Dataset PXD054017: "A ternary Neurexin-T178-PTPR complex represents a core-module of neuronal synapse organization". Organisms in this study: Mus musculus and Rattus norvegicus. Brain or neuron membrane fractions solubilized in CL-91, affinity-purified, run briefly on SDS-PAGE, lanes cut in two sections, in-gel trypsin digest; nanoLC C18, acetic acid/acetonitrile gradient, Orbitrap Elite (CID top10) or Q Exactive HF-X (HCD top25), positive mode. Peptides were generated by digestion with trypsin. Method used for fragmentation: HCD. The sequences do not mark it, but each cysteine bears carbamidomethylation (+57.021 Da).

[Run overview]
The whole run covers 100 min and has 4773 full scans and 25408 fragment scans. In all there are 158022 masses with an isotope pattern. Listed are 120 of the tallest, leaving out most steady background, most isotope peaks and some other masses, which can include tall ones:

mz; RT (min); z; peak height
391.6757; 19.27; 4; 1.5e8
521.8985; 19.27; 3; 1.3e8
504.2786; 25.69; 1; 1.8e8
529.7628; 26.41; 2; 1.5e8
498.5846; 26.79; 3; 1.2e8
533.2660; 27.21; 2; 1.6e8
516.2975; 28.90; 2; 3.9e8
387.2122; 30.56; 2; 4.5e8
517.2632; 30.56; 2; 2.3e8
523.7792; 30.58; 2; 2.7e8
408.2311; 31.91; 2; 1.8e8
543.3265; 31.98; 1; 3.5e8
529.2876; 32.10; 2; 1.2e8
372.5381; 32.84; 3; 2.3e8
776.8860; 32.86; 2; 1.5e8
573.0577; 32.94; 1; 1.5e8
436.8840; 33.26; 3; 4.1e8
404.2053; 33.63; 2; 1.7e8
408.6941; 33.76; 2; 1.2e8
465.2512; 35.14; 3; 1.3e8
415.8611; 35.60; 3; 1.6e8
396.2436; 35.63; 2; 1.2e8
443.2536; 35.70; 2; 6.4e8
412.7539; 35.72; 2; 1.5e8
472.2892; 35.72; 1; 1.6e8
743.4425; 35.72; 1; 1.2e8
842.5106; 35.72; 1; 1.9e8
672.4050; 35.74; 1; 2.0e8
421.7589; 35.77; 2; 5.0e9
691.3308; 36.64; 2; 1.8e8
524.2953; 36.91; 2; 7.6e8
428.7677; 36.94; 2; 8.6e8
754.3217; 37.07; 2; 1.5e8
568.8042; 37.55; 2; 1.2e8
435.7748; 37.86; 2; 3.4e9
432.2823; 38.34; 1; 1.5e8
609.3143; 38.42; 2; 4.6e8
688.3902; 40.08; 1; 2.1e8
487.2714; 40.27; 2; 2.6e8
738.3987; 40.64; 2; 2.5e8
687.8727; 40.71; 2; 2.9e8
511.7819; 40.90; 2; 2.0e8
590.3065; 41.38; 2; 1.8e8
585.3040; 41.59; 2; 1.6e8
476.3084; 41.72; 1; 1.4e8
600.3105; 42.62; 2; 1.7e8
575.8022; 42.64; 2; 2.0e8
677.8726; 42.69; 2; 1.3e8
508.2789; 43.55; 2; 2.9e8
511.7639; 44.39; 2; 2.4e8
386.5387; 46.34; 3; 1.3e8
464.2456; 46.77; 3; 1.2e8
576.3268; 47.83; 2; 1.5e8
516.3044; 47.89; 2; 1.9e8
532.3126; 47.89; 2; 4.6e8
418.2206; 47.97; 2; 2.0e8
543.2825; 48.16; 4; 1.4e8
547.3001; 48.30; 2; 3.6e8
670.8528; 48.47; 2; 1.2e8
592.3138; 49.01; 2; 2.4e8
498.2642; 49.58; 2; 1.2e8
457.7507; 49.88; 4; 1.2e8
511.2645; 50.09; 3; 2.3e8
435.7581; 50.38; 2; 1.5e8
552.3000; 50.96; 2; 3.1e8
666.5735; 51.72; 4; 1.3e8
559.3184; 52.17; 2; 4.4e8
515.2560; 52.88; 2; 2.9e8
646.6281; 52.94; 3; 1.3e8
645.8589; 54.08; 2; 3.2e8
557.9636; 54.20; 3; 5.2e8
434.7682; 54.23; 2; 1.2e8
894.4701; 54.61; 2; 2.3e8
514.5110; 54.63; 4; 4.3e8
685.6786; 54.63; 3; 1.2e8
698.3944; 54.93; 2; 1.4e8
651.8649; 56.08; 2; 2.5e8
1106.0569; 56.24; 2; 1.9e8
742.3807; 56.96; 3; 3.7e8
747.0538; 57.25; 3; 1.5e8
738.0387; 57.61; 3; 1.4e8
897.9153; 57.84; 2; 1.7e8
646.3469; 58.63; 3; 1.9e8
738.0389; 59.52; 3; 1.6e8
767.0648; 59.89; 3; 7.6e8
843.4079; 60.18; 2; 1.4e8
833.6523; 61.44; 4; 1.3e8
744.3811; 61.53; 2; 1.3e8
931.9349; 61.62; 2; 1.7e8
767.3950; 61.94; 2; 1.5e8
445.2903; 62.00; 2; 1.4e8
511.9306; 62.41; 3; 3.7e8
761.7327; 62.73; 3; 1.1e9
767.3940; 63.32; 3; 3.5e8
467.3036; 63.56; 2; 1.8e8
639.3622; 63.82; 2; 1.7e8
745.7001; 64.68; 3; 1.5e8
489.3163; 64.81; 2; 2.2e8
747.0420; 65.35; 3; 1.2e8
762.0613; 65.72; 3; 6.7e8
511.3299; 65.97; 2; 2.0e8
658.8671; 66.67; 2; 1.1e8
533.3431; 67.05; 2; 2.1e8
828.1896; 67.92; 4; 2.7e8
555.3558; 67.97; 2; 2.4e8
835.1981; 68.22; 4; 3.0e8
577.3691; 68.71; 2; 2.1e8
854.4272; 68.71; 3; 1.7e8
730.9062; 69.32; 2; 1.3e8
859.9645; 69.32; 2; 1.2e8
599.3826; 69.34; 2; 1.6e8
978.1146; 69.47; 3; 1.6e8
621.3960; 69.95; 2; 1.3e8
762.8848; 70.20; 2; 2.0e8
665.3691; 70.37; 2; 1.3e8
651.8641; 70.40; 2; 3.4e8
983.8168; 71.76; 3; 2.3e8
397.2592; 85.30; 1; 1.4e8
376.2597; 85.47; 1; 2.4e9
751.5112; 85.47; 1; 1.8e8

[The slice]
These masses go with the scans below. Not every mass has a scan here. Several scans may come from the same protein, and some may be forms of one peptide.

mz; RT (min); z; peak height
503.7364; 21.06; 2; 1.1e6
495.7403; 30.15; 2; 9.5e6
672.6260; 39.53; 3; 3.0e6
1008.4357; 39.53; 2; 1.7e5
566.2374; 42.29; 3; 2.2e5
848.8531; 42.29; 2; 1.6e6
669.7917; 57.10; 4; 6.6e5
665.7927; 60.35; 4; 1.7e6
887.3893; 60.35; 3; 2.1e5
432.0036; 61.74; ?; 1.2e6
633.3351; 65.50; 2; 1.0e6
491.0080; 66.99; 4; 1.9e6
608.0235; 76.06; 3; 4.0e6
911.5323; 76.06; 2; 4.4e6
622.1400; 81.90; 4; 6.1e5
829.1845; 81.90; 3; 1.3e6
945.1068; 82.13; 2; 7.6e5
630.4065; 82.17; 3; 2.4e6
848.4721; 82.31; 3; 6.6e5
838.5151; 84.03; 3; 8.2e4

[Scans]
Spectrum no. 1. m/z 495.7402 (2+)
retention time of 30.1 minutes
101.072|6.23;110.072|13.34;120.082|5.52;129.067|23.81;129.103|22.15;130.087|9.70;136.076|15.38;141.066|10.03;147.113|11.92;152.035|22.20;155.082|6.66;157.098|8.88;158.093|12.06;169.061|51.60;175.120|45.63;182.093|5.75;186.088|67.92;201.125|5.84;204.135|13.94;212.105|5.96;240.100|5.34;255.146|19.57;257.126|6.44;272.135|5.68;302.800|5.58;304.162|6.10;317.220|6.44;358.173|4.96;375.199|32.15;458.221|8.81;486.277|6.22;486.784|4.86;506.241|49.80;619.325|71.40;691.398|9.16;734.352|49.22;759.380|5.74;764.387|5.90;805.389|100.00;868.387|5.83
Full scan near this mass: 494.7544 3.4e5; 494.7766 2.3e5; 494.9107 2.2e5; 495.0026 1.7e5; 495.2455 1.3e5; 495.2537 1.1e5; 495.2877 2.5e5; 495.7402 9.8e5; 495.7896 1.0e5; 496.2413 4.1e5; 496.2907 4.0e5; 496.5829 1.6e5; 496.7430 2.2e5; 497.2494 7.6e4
Ion assignments:
- 175.120: y1+ +R
- 304.162: y2+ +E
- 375.199: y3+ +A
- 506.241: y4+ +M
- 619.325: y5+ +L
- 734.352: y6+ +D
- 805.389: y7+ +A
- 186.088: b2+ +GQ
- 257.126: b3+ +A
- 358.173: y3-NH3+
- 458.221: y8-H2O++
- 169.061: b2-NH3+
- 240.100: b3-NH3+
- 158.093: a2+
- 101.072: imm. Q
Proposed peptide: GQADLMAER - 99%
Protein: Synaptic vesicle glycoprotein 2B (Sv2b, Q63564, Rattus norvegicus)

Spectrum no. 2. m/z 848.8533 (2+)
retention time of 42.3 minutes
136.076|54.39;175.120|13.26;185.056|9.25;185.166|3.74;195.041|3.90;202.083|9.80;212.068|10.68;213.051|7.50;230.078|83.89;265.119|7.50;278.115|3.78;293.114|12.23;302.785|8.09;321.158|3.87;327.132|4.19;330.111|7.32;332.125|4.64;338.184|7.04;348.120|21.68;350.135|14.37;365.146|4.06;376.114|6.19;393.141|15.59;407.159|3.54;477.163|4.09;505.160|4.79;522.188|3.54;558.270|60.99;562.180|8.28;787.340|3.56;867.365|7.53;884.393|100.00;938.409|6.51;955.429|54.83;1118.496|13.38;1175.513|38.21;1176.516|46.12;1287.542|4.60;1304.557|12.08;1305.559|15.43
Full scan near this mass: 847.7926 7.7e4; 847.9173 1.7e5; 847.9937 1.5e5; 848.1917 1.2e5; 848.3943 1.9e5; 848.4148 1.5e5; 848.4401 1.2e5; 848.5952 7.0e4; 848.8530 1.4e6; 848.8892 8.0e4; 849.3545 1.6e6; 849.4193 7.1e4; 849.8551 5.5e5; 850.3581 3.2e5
Ion assignments:
- 175.120: y1+ +R
- 338.184: y2+ +Y
- 558.270: y4+ +GY
- 787.340: y6+ +ND
- 884.393: y7+ +P
- 955.429: y8+ +A
- 1118.496: y9+ +Y
- 1175.513: y10+ +G
- 1304.557: y11+ +E
- 230.078: b2+ +DN
- 393.141: b3+ +Y
- 522.188: b4+ +E
- 321.158: y2-NH3+
- 867.365: y7-NH3+
- 938.409: y8-NH3+
- 1287.542: y11-NH3+
- 212.068: b2-H2O+
- 213.051: b2-NH3+
- 376.114: b3-NH3+
- 505.160: b4-NH3+
- 562.180: b5-NH3+
- 202.083: a2+
- 365.146: a3+
- 265.119: internal YE-CO
- 278.115: internal NY
- 293.114: internal YE
- 327.132: internal PND
- 332.125: internal YEG-H2O
- 350.135: internal YEG
- 407.159: internal NYE
- 136.076: imm. Y
- 1176.516: y10+ M+1
- 1305.559: y11+ M+1
Proposed peptide: DNYEGYAPNDGYYR - 99%
Protein: Synaptic vesicle glycoprotein 2B (Sv2b, Q63564, Rattus norvegicus)

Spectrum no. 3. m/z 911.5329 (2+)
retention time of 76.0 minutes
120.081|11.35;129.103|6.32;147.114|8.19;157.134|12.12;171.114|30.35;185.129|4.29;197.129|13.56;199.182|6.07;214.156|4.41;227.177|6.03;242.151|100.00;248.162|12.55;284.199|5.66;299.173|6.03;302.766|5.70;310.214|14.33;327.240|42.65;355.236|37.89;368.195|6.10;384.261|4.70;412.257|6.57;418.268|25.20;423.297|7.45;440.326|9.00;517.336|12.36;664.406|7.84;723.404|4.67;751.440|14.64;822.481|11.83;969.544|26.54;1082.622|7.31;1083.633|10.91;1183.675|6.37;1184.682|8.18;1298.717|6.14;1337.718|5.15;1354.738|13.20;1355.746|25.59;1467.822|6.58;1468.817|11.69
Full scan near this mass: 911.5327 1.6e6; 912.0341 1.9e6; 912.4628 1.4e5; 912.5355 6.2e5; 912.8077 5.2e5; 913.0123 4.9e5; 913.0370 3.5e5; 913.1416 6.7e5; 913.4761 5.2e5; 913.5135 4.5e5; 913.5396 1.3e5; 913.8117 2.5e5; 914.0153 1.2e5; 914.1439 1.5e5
Ion assignments:
- 147.114: y1+ +K
- 248.162: y2+ +T
- 418.268: y4+ +GI
- 517.336: y5+ +V
- 664.406: y6+ +F
- 751.440: y7+ +S
- 822.481: y8+ +A
- 969.544: y9+ +F
- 1082.622: y10+ +I
- 1183.675: y11+ +T
- 1354.738: y13+ +GN
- 1467.822: y14+ +L
- 171.114: b2+ +LG
- 242.151: b3+ +A
- 355.236: b4+ +I
- 129.103: y1-H2O+
- 1337.718: y13-NH3+
- 723.404: b8-NH3+
- 214.156: a3+
- 327.240: a4+
- 157.134: internal AI-CO
- 185.129: internal AI
- 199.182: internal IL-CO
- 227.177: internal IL
- 284.199: internal ILG
- 120.081: imm. F
- 1184.682: y11+ M+1
- 1468.817: y14+ M+1
Proposed peptide: LGAILGNTIFASFVGITK - 99%
Protein: Synaptic vesicle glycoprotein 2B (Sv2b, Q63564, Rattus norvegicus)

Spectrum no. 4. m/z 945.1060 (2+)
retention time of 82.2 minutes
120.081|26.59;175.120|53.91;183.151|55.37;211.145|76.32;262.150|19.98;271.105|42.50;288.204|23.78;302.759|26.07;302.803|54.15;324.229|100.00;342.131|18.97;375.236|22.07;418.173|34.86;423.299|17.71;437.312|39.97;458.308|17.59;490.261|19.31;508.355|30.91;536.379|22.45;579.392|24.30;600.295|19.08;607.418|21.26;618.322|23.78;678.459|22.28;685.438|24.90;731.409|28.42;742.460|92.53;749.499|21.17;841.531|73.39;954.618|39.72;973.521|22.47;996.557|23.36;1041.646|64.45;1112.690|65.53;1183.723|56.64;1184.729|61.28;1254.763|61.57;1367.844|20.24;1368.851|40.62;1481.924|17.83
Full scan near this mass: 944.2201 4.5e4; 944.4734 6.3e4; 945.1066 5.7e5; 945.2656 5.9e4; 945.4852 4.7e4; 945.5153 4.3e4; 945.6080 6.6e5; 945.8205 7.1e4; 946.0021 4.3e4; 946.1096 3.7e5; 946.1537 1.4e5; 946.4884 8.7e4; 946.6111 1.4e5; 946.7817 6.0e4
Ion assignments:
- 175.120: y1+ +R
- 288.204: y2+ +L
- 458.308: y4+ +VA
- 685.438: y7+ +GGL
- 742.460: y8+ +G
- 841.531: y9+ +V
- 954.618: y10+ +L
- 1041.646: y11+ +S
- 1112.690: y12+ +A
- 1183.723: y13+ +A
- 1254.763: y14+ +A
- 1367.844: y15+ +L
- 324.229: internal PIL
- 423.299: internal VPIL
- 437.312: internal PILL
- 508.355: internal PILLA
- 579.392: internal PILLAA
- 1184.729: y13+ M+1
Proposed peptide: VVPILLAAASLVGGGLVALR - 99%
Protein: Synaptic vesicle glycoprotein 2B (Sv2b, Q63564, Rattus norvegicus)

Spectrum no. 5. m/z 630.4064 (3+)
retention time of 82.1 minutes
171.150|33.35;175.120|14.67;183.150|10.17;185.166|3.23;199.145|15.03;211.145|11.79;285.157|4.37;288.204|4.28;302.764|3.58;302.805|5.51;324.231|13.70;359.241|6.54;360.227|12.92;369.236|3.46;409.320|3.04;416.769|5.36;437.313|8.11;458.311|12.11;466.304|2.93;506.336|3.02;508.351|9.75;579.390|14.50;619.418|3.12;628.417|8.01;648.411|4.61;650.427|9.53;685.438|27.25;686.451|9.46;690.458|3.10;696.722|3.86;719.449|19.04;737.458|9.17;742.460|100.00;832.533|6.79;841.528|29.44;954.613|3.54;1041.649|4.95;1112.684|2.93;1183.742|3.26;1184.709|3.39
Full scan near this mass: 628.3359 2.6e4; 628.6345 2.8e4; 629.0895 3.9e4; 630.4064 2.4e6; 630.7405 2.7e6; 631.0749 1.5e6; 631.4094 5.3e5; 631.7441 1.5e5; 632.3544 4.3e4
The same neutral mass as scan 4, in a different charge state and at about the same time. Recurring here: that scan's y2+, y4+, y7+, y8+, y9+, y10+, y11+ and y12+.
Ion assignments:
- 175.120: y1+ +R
- 288.204: y2+ +L
- 359.241: y3+ +A
- 458.311: y4+ +V
- 628.417: y6+ +GL
- 685.438: y7+ +G
- 742.460: y8+ +G
- 841.528: y9+ +V
- 954.613: y10+ +L
- 1041.649: y11+ +S
- 1112.684: y12+ +A
- 199.145: b2+ +VV
- 171.150: a2+
- 183.150: internal PI-CO
- 211.145: internal PI
- 285.157: internal GGGL
- 324.231: internal PIL
- 437.313: internal PILL
- 508.351: internal PILLA
- 579.390: internal PILLAA
Proposed peptide: VVPILLAAASLVGGGLVALR - 99%
Protein: Synaptic vesicle glycoprotein 2B (Sv2b, Q63564, Rattus norvegicus)

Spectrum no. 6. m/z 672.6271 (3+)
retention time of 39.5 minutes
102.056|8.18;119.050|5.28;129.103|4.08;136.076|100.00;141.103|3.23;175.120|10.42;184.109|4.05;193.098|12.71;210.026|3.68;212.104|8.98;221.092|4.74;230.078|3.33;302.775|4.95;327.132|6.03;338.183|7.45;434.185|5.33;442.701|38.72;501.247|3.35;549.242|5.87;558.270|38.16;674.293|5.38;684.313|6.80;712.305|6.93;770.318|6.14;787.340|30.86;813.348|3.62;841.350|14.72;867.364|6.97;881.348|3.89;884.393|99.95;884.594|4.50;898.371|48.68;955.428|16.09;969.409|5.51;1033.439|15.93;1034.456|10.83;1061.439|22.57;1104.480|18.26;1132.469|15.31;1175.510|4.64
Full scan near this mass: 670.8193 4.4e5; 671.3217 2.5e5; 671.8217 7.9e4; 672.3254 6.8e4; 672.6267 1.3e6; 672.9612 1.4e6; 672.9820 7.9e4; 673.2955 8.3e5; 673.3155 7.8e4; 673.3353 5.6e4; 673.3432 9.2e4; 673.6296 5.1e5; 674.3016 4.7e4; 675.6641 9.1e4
Against scan 2, this peptide measures about 319.17 Da heavier. Shared peaks include that scan's y1+, y2+, y4+, y6+, y7+, y8+ and y10+. Shifted by that mass: that scan's b2+ to 549.242 (b4+ here), b3+ to 712.305 (b5+ here), b4+ to 841.350 (b6+ here).
Ion assignments:
- 175.120: y1+ +R
- 338.183: y2+ +Y
- 501.247: y3+ +Y
- 558.270: y4+ +G
- 787.340: y6+ +ND
- 884.393: y7+ +P
- 442.701: y7++
- 955.428: y8+ +A
- 1175.510: y10+ +GY
- 549.242: b4+
- 712.305: b5+ +Y
- 841.350: b6+ +E
- 898.371: b7+ +G
- 1061.439: b8+ +Y
- 1132.469: b9+ +A
- 770.318: y6-NH3+
- 867.364: y7-NH3+
- 434.185: y7-NH3++
- 881.348: b7-NH3+
- 684.313: a5+
- 1033.439: a8+
- 1104.480: a9+
- 184.109: internal PN-CO
- 193.098: internal GY-CO
- 212.104: internal PN
- 221.092: internal GY
- 230.078: internal DN
- 327.132: internal YY
- 102.056: imm. E
- 136.076: imm. Y
Proposed peptide: YRDNYEGYAPNDGYYR - 99%
Protein: Synaptic vesicle glycoprotein 2B (Sv2b, Q63564, Rattus norvegicus)

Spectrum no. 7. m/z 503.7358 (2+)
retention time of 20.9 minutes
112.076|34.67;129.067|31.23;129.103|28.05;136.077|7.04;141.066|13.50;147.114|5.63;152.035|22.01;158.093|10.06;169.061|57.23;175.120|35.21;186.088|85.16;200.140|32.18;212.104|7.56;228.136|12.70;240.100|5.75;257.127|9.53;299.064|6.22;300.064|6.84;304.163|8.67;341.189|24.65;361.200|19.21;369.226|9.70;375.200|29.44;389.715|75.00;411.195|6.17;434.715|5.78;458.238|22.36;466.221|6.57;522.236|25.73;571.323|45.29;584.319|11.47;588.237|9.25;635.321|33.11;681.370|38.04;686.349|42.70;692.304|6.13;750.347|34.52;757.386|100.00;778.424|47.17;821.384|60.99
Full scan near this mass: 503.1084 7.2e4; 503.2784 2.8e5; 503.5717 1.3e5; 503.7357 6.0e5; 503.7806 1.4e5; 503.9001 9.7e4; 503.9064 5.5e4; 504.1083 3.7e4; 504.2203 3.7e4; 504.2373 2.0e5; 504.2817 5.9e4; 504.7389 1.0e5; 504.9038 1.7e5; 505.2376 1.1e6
Relative to scan 1, the neutral mass is about 15.99 Da heavier. The peaks in common include scan 1's b2+, b3+, y1+, y2+ and y3+. Moved by the same mass: scan 1's y4+ to 522.236, y5+ to 635.321, y6+ to 750.347, y7+ to 821.384.
Ion assignments:
- 175.120: y1+ +R
- 304.163: y2+ +E
- 375.200: y3+ +A
- 522.236: y4+ +M(ox)
- 635.321: y5+ +L
- 750.347: y6+ +D
- 821.384: y7+ +A
- 411.195: y7++
- 186.088: b2+ +GQ
- 257.127: b3+ +A
- 458.238: y4-CH4SO+
- 571.323: y5-CH4SO+
- 686.349: y6-CH4SO+
- 757.386: y7-CH4SO+
- 466.221: y8-H2O++
- 169.061: b2-NH3+
- 240.100: b3-NH3+
- 158.093: a2+
Proposed peptide: GQADLM(ox)AER - 99%
Protein: Synaptic vesicle glycoprotein 2B (Sv2b, Q63564, Rattus norvegicus)

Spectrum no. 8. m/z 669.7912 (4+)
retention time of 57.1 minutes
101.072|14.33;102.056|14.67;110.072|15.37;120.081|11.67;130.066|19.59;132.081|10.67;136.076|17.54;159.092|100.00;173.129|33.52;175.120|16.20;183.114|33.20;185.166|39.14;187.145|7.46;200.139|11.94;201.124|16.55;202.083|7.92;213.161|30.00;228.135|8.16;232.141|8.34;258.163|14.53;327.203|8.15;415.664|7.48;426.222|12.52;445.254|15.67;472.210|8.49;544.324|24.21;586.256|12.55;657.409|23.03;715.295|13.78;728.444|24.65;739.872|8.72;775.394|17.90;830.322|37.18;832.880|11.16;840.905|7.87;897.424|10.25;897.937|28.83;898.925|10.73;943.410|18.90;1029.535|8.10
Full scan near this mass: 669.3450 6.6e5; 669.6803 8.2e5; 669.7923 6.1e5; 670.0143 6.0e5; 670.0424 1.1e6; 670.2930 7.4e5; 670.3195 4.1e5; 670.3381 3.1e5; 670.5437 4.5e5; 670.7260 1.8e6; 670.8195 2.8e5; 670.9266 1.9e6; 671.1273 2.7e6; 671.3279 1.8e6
Ion assignments:
- 175.120: y1+ +R
- 232.141: y2+ +G
- 426.222: y4+ +GH
- 586.256: y5+ +C
- 715.295: y6+ +E
- 830.322: y7+ +D
- 415.664: y7++
- 943.410: y8+ +I
- 472.210: y8++
- 101.072: imm. Q
- 102.056: imm. E
- 110.072: imm. H
- 136.076: imm. Y
Proposed peptide: M(ox)EDEEQLAHQYETIIDECGHGR - 90%
Protein: Synaptic vesicle glycoprotein 2B (Sv2b, Q63564, Rattus norvegicus)

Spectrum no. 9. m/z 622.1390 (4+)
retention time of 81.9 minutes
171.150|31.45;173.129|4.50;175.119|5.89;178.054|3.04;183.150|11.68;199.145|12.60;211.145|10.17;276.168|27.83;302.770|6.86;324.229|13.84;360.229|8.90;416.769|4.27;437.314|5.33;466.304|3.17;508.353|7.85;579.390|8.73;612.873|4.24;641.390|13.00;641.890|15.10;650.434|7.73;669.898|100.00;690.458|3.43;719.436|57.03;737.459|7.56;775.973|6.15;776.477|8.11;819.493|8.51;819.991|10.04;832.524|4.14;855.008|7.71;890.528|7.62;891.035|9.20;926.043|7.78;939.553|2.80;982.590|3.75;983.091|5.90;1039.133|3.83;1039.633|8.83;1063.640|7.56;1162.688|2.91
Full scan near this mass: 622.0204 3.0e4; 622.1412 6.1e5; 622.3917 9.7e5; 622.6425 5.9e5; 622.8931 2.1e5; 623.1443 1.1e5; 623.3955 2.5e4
Ion assignments:
- 175.119: y1+ +R
- 276.168: y2+ +T
- 612.873: y11++
- 641.390: y12++ +G
- 669.898: y13++ +G
- 719.436: y14++ +V
- 775.973: y15++ +L
- 819.493: y16++ +S
- 855.008: y17++ +A
- 890.528: y18++ +A
- 926.043: y19++ +A
- 982.590: y20++ +L
- 1039.133: y21++ +L
- 199.145: b2+ +VV
- 171.150: a2+
- 183.150: internal PI-CO
- 211.145: internal PI
- 324.229: internal PIL
- 437.314: internal PILL
- 508.353: internal PILLA
- 579.390: internal PILLAA
- 641.890: y12++ M+1
- 776.477: y15++ M+1
- 819.991: y16++ M+1
- 891.035: y18++ M+1
- 983.091: y20++ M+1
- 1039.633: y21++ M+1
Proposed peptide: VVPILLAAASLVGGGLVALRLPETR - 99%
Protein: Synaptic vesicle glycoprotein 2B (Sv2b, Q63564, Rattus norvegicus)

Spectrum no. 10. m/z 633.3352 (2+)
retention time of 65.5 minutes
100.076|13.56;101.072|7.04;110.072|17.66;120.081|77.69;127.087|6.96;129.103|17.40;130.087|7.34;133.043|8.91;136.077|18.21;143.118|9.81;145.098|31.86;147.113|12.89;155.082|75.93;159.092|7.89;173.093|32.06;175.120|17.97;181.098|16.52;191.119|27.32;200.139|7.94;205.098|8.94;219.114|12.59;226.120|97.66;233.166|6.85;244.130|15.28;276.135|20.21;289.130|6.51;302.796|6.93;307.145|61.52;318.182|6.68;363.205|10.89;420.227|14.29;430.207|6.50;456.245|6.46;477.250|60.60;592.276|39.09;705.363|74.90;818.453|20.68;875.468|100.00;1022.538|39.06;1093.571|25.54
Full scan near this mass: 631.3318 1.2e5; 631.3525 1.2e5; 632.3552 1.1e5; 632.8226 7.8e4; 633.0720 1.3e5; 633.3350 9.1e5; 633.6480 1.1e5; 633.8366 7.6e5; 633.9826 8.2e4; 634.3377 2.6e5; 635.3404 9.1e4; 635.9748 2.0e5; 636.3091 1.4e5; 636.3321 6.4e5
Ion assignments:
- 147.113: y1+ +K
- 307.145: y2+ +C
- 420.227: y3+ +L
- 477.250: y4+ +G
- 592.276: y5+ +N(deam)
- 705.363: y6+ +L
- 818.453: y7+ +I
- 875.468: y8+ +G
- 1022.538: y9+ +F
- 1093.571: y10+ +A
- 173.093: b2+ +AT
- 244.130: b3+ +A
- 129.103: y1-H2O+
- 130.087: y1-NH3+
- 155.082: b2-H2O+
- 226.120: b3-H2O+
- 430.207: b5-H2O+
- 145.098: a2+
- 191.119: internal AF-CO
- 205.098: internal FG
- 219.114: internal AF
- 276.135: internal AFG
- 318.182: internal FGI
- 120.081: imm. F
- 133.043: imm. C(cam)
Proposed peptide: ATAFGILN(deam)GLCK - 99%
Protein: Synaptic vesicle glycoprotein 2B (Sv2b, Q63564, Rattus norvegicus)

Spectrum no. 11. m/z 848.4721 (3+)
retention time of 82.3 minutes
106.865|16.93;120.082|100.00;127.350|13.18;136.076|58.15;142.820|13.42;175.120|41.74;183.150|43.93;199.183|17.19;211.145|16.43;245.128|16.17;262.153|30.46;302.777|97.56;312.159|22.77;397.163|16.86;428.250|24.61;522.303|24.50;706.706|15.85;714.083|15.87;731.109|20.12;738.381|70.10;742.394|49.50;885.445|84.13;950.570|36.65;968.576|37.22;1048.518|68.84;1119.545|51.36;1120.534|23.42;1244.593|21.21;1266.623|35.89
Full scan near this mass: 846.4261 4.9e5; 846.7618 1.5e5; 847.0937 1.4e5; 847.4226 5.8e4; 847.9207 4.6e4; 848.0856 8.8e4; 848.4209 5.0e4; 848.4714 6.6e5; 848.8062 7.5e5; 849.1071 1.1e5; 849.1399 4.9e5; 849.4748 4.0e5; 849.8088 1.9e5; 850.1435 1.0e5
Ion assignments:
- 175.120: y1+ +R
- 262.153: y2+ +S
- 522.303: y4+ +FL
- 738.381: y6+ +SE
- 885.445: y7+ +F
- 1048.518: y8+ +Y
- 1119.545: y9+ +A
- 1266.623: y10+ +F
- 968.576: b11+
- 245.128: y2-NH3+
- 950.570: b11-H2O+
- 199.183: a2+
- 183.150: internal LP-CO
- 211.145: internal LP
- 120.082: imm. F
- 136.076: imm. Y
Proposed peptide: LISGIGIGGSLPIVFAYFSEFLSR - 90%
Protein: Synaptic vesicle glycoprotein 2B (Sv2b, Q63564, Rattus norvegicus)

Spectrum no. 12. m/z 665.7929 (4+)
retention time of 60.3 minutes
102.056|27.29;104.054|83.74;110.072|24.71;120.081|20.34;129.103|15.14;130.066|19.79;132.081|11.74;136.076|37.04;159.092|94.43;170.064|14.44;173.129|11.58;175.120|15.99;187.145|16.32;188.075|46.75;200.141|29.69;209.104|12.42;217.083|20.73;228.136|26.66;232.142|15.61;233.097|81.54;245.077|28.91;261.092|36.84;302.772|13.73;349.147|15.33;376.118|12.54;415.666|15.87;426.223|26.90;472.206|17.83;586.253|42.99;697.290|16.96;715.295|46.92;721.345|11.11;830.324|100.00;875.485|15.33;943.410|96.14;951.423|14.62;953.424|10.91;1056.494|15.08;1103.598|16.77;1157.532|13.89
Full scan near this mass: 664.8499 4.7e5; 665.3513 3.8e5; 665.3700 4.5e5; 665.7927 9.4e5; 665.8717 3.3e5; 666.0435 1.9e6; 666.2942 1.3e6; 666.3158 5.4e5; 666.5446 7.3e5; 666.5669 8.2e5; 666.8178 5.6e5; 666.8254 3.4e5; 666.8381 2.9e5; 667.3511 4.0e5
Relative to scan 8, this peptide measures about 15.99 Da lighter. Recurring here: that scan's y2+, y4+, y5+, y6+, y7+, y7++, y8+ and y8++.
Ion assignments:
- 175.120: y1+ +R
- 232.142: y2+ +G
- 426.223: y4+ +GH
- 586.253: y5+ +C
- 715.295: y6+ +E
- 830.324: y7+ +D
- 415.666: y7++
- 943.410: y8+ +I
- 472.206: y8++
- 1056.494: y9+ +I
- 1157.532: y10+ +T
- 261.092: b2+ +ME
- 376.118: b3+ +D
- 697.290: y6-H2O+
- 349.147: y6-H2O++
- 233.097: a2+
- 209.104: internal AH
- 217.083: internal ED-CO
- 245.077: internal ED
- 102.056: imm. E
- 104.054: imm. M
- 110.072: imm. H
- 136.076: imm. Y
Proposed peptide: MEDEEQLAHQYETIIDECGHGR - 99%
Protein: Synaptic vesicle glycoprotein 2B (Sv2b, Q63564, Rattus norvegicus)

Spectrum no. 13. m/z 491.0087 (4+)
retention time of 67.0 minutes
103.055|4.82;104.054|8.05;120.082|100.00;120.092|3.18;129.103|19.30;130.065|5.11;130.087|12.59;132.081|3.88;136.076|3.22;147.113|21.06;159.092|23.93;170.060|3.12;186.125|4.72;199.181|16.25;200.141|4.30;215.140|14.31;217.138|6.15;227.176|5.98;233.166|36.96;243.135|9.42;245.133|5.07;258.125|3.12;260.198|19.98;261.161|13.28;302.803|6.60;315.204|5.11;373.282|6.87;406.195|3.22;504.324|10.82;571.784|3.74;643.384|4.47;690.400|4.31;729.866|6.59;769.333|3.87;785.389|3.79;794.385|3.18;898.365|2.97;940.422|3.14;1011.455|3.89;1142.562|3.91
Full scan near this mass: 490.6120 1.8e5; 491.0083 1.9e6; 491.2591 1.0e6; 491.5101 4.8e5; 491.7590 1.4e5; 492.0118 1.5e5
Ion assignments:
- 147.113: y1+ +K
- 260.198: y2+ +L
- 373.282: y3+ +I
- 504.324: y4+ +M
- 690.400: y5+ +W
- 1142.562: y9+
- 571.784: y9++
- 729.866: y12++ +MGK
- 794.385: y13++ +E
- 261.161: b2+ +FL
- 129.103: y1-H2O+
- 130.087: y1-NH3+
- 785.389: y13-H2O++
- 233.166: a2+
- 186.125: internal GK
- 199.181: internal LL-CO
- 215.140: internal LE-CO
- 217.138: internal MI-CO
- 227.176: internal LL
- 243.135: internal LE
- 245.133: internal MI
- 258.125: internal AW
- 104.054: imm. M
- 120.082: imm. F
- 159.092: imm. W
Proposed peptide: FLLEMGKHDEAWMILK - 99%
Protein: Synaptic vesicle glycoprotein 2B (Sv2b, Q63564, Rattus norvegicus)

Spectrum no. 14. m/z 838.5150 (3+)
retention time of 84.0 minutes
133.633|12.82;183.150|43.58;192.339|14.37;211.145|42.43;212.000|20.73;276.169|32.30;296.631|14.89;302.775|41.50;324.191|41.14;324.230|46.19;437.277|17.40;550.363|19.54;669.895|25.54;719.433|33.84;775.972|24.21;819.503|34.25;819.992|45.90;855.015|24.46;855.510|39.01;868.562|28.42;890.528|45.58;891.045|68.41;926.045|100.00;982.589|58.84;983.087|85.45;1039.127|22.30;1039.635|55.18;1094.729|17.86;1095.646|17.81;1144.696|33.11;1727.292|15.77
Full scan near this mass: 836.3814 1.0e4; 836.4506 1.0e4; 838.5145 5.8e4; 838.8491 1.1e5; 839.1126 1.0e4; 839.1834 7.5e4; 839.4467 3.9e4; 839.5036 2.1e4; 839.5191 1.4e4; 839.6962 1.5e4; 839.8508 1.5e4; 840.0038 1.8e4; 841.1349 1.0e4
Ion assignments:
- 276.169: y2+ +TR
- 669.895: y13++
- 719.433: y14++ +V
- 775.972: y15++ +L
- 819.503: y16++ +S
- 855.015: y17++ +A
- 890.528: y18++ +A
- 926.045: y19++ +A
- 982.589: y20++ +L
- 1039.127: y21++ +L
- 324.191: b3+ +(fo)-VVP
- 437.277: b4+ +I
- 550.363: b5+ +L
- 183.150: internal PI-CO
- 211.145: internal PI
- 324.230: internal PIL
- 855.510: y17++ M+1
- 983.087: y20++ M+1
Proposed peptide: (fo)-VVPILLAAASLVGGGLVALRLPETR - 40% / other - 60%
Protein: Synaptic vesicle glycoprotein 2B (Sv2b, Q63564, Rattus norvegicus), if the peptide is right

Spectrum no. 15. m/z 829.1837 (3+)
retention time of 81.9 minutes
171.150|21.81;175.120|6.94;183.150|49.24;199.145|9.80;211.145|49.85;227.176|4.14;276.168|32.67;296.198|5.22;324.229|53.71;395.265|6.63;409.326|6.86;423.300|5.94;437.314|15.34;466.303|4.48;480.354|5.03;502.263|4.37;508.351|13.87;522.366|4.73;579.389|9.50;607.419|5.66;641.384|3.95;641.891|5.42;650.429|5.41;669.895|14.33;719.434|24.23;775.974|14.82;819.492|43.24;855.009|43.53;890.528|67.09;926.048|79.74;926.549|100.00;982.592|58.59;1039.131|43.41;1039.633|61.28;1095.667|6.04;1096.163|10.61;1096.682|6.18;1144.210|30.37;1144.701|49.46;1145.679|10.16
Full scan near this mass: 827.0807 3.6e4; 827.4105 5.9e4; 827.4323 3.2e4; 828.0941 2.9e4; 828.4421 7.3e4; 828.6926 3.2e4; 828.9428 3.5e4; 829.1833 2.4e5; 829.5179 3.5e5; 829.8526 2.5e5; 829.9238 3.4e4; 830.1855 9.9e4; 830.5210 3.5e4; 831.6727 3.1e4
Same neutral mass as scan 9, in a different charge state and at about the same time. Recurring here: that scan's y14++, y15++, y16++, y17++, y18++, y19++, y20++ and y21++.
Ion assignments:
- 175.120: y1+ +R
- 276.168: y2+ +T
- 502.263: y4+ +PE
- 641.384: y12++
- 669.895: y13++ +G
- 719.434: y14++ +V
- 775.974: y15++ +L
- 819.492: y16++ +S
- 855.009: y17++ +A
- 890.528: y18++ +A
- 926.048: y19++ +A
- 982.592: y20++ +L
- 1039.131: y21++ +L
- 1095.667: y22++ +I
- 1144.210: y23++ +P
- 199.145: b2+ +VV
- 296.198: b3+ +P
- 522.366: b5+ +IL
- 1096.682: b23-H2O++
- 171.150: a2+
- 183.150: internal PI-CO
- 211.145: internal PI
- 227.176: internal IL
- 324.229: internal PIL
- 423.300: internal VPIL
- 437.314: internal PILL
- 508.351: internal PILLA
- 579.389: internal PILLAA
- 641.891: y12++ M+1
- 926.549: y19++ M+1
- 1039.633: y21++ M+1
- 1096.163: y22++ M+1
- 1144.701: y23++ M+1
Proposed peptide: VVPILLAAASLVGGGLVALRLPETR - 99%
Protein: Synaptic vesicle glycoprotein 2B (Sv2b, Q63564, Rattus norvegicus)

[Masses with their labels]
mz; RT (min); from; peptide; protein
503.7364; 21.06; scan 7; GQADLM(ox)AER; Sv2b
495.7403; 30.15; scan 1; GQADLMAER; Sv2b
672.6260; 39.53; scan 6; YRDNYEGYAPNDGYYR; Sv2b
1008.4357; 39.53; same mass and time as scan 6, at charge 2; YRDNYEGYAPNDGYYR; Sv2b
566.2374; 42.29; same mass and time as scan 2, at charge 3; DNYEGYAPNDGYYR; Sv2b
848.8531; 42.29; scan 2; DNYEGYAPNDGYYR; Sv2b
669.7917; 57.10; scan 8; M(ox)EDEEQLAHQYETIIDECGHGR; Sv2b
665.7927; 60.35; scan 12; MEDEEQLAHQYETIIDECGHGR; Sv2b
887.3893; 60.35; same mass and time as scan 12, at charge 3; MEDEEQLAHQYETIIDECGHGR; Sv2b
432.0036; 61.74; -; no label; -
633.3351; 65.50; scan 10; ATAFGILN(deam)GLCK; Sv2b
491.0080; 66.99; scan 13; FLLEMGKHDEAWMILK; Sv2b
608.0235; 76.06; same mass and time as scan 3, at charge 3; LGAILGNTIFASFVGITK; Sv2b
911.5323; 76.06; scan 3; LGAILGNTIFASFVGITK; Sv2b
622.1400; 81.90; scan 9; VVPILLAAASLVGGGLVALRLPETR; Sv2b
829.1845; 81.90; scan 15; VVPILLAAASLVGGGLVALRLPETR; Sv2b
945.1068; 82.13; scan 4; VVPILLAAASLVGGGLVALR; Sv2b
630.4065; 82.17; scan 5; VVPILLAAASLVGGGLVALR; Sv2b
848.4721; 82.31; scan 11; LISGIGIGGSLPIVFAYFSEFLSR; Sv2b
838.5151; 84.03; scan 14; (fo)-VVPILLAAASLVGGGLVALRLPETR (only a guess); Sv2b, if the peptide is right

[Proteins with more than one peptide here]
- Scans 1, 2, 3, 4, 5, 6, 7, 8, 9, 10, 11, 12, 13 and 15: 10 peptides of Synaptic vesicle glycoprotein 2B (Sv2b, Q63564, Rattus norvegicus). These scans cover residues 6-21, 76-106, 206-229, 303-318 and 624-678 of its 683 residues. Scan 14 may belong here too.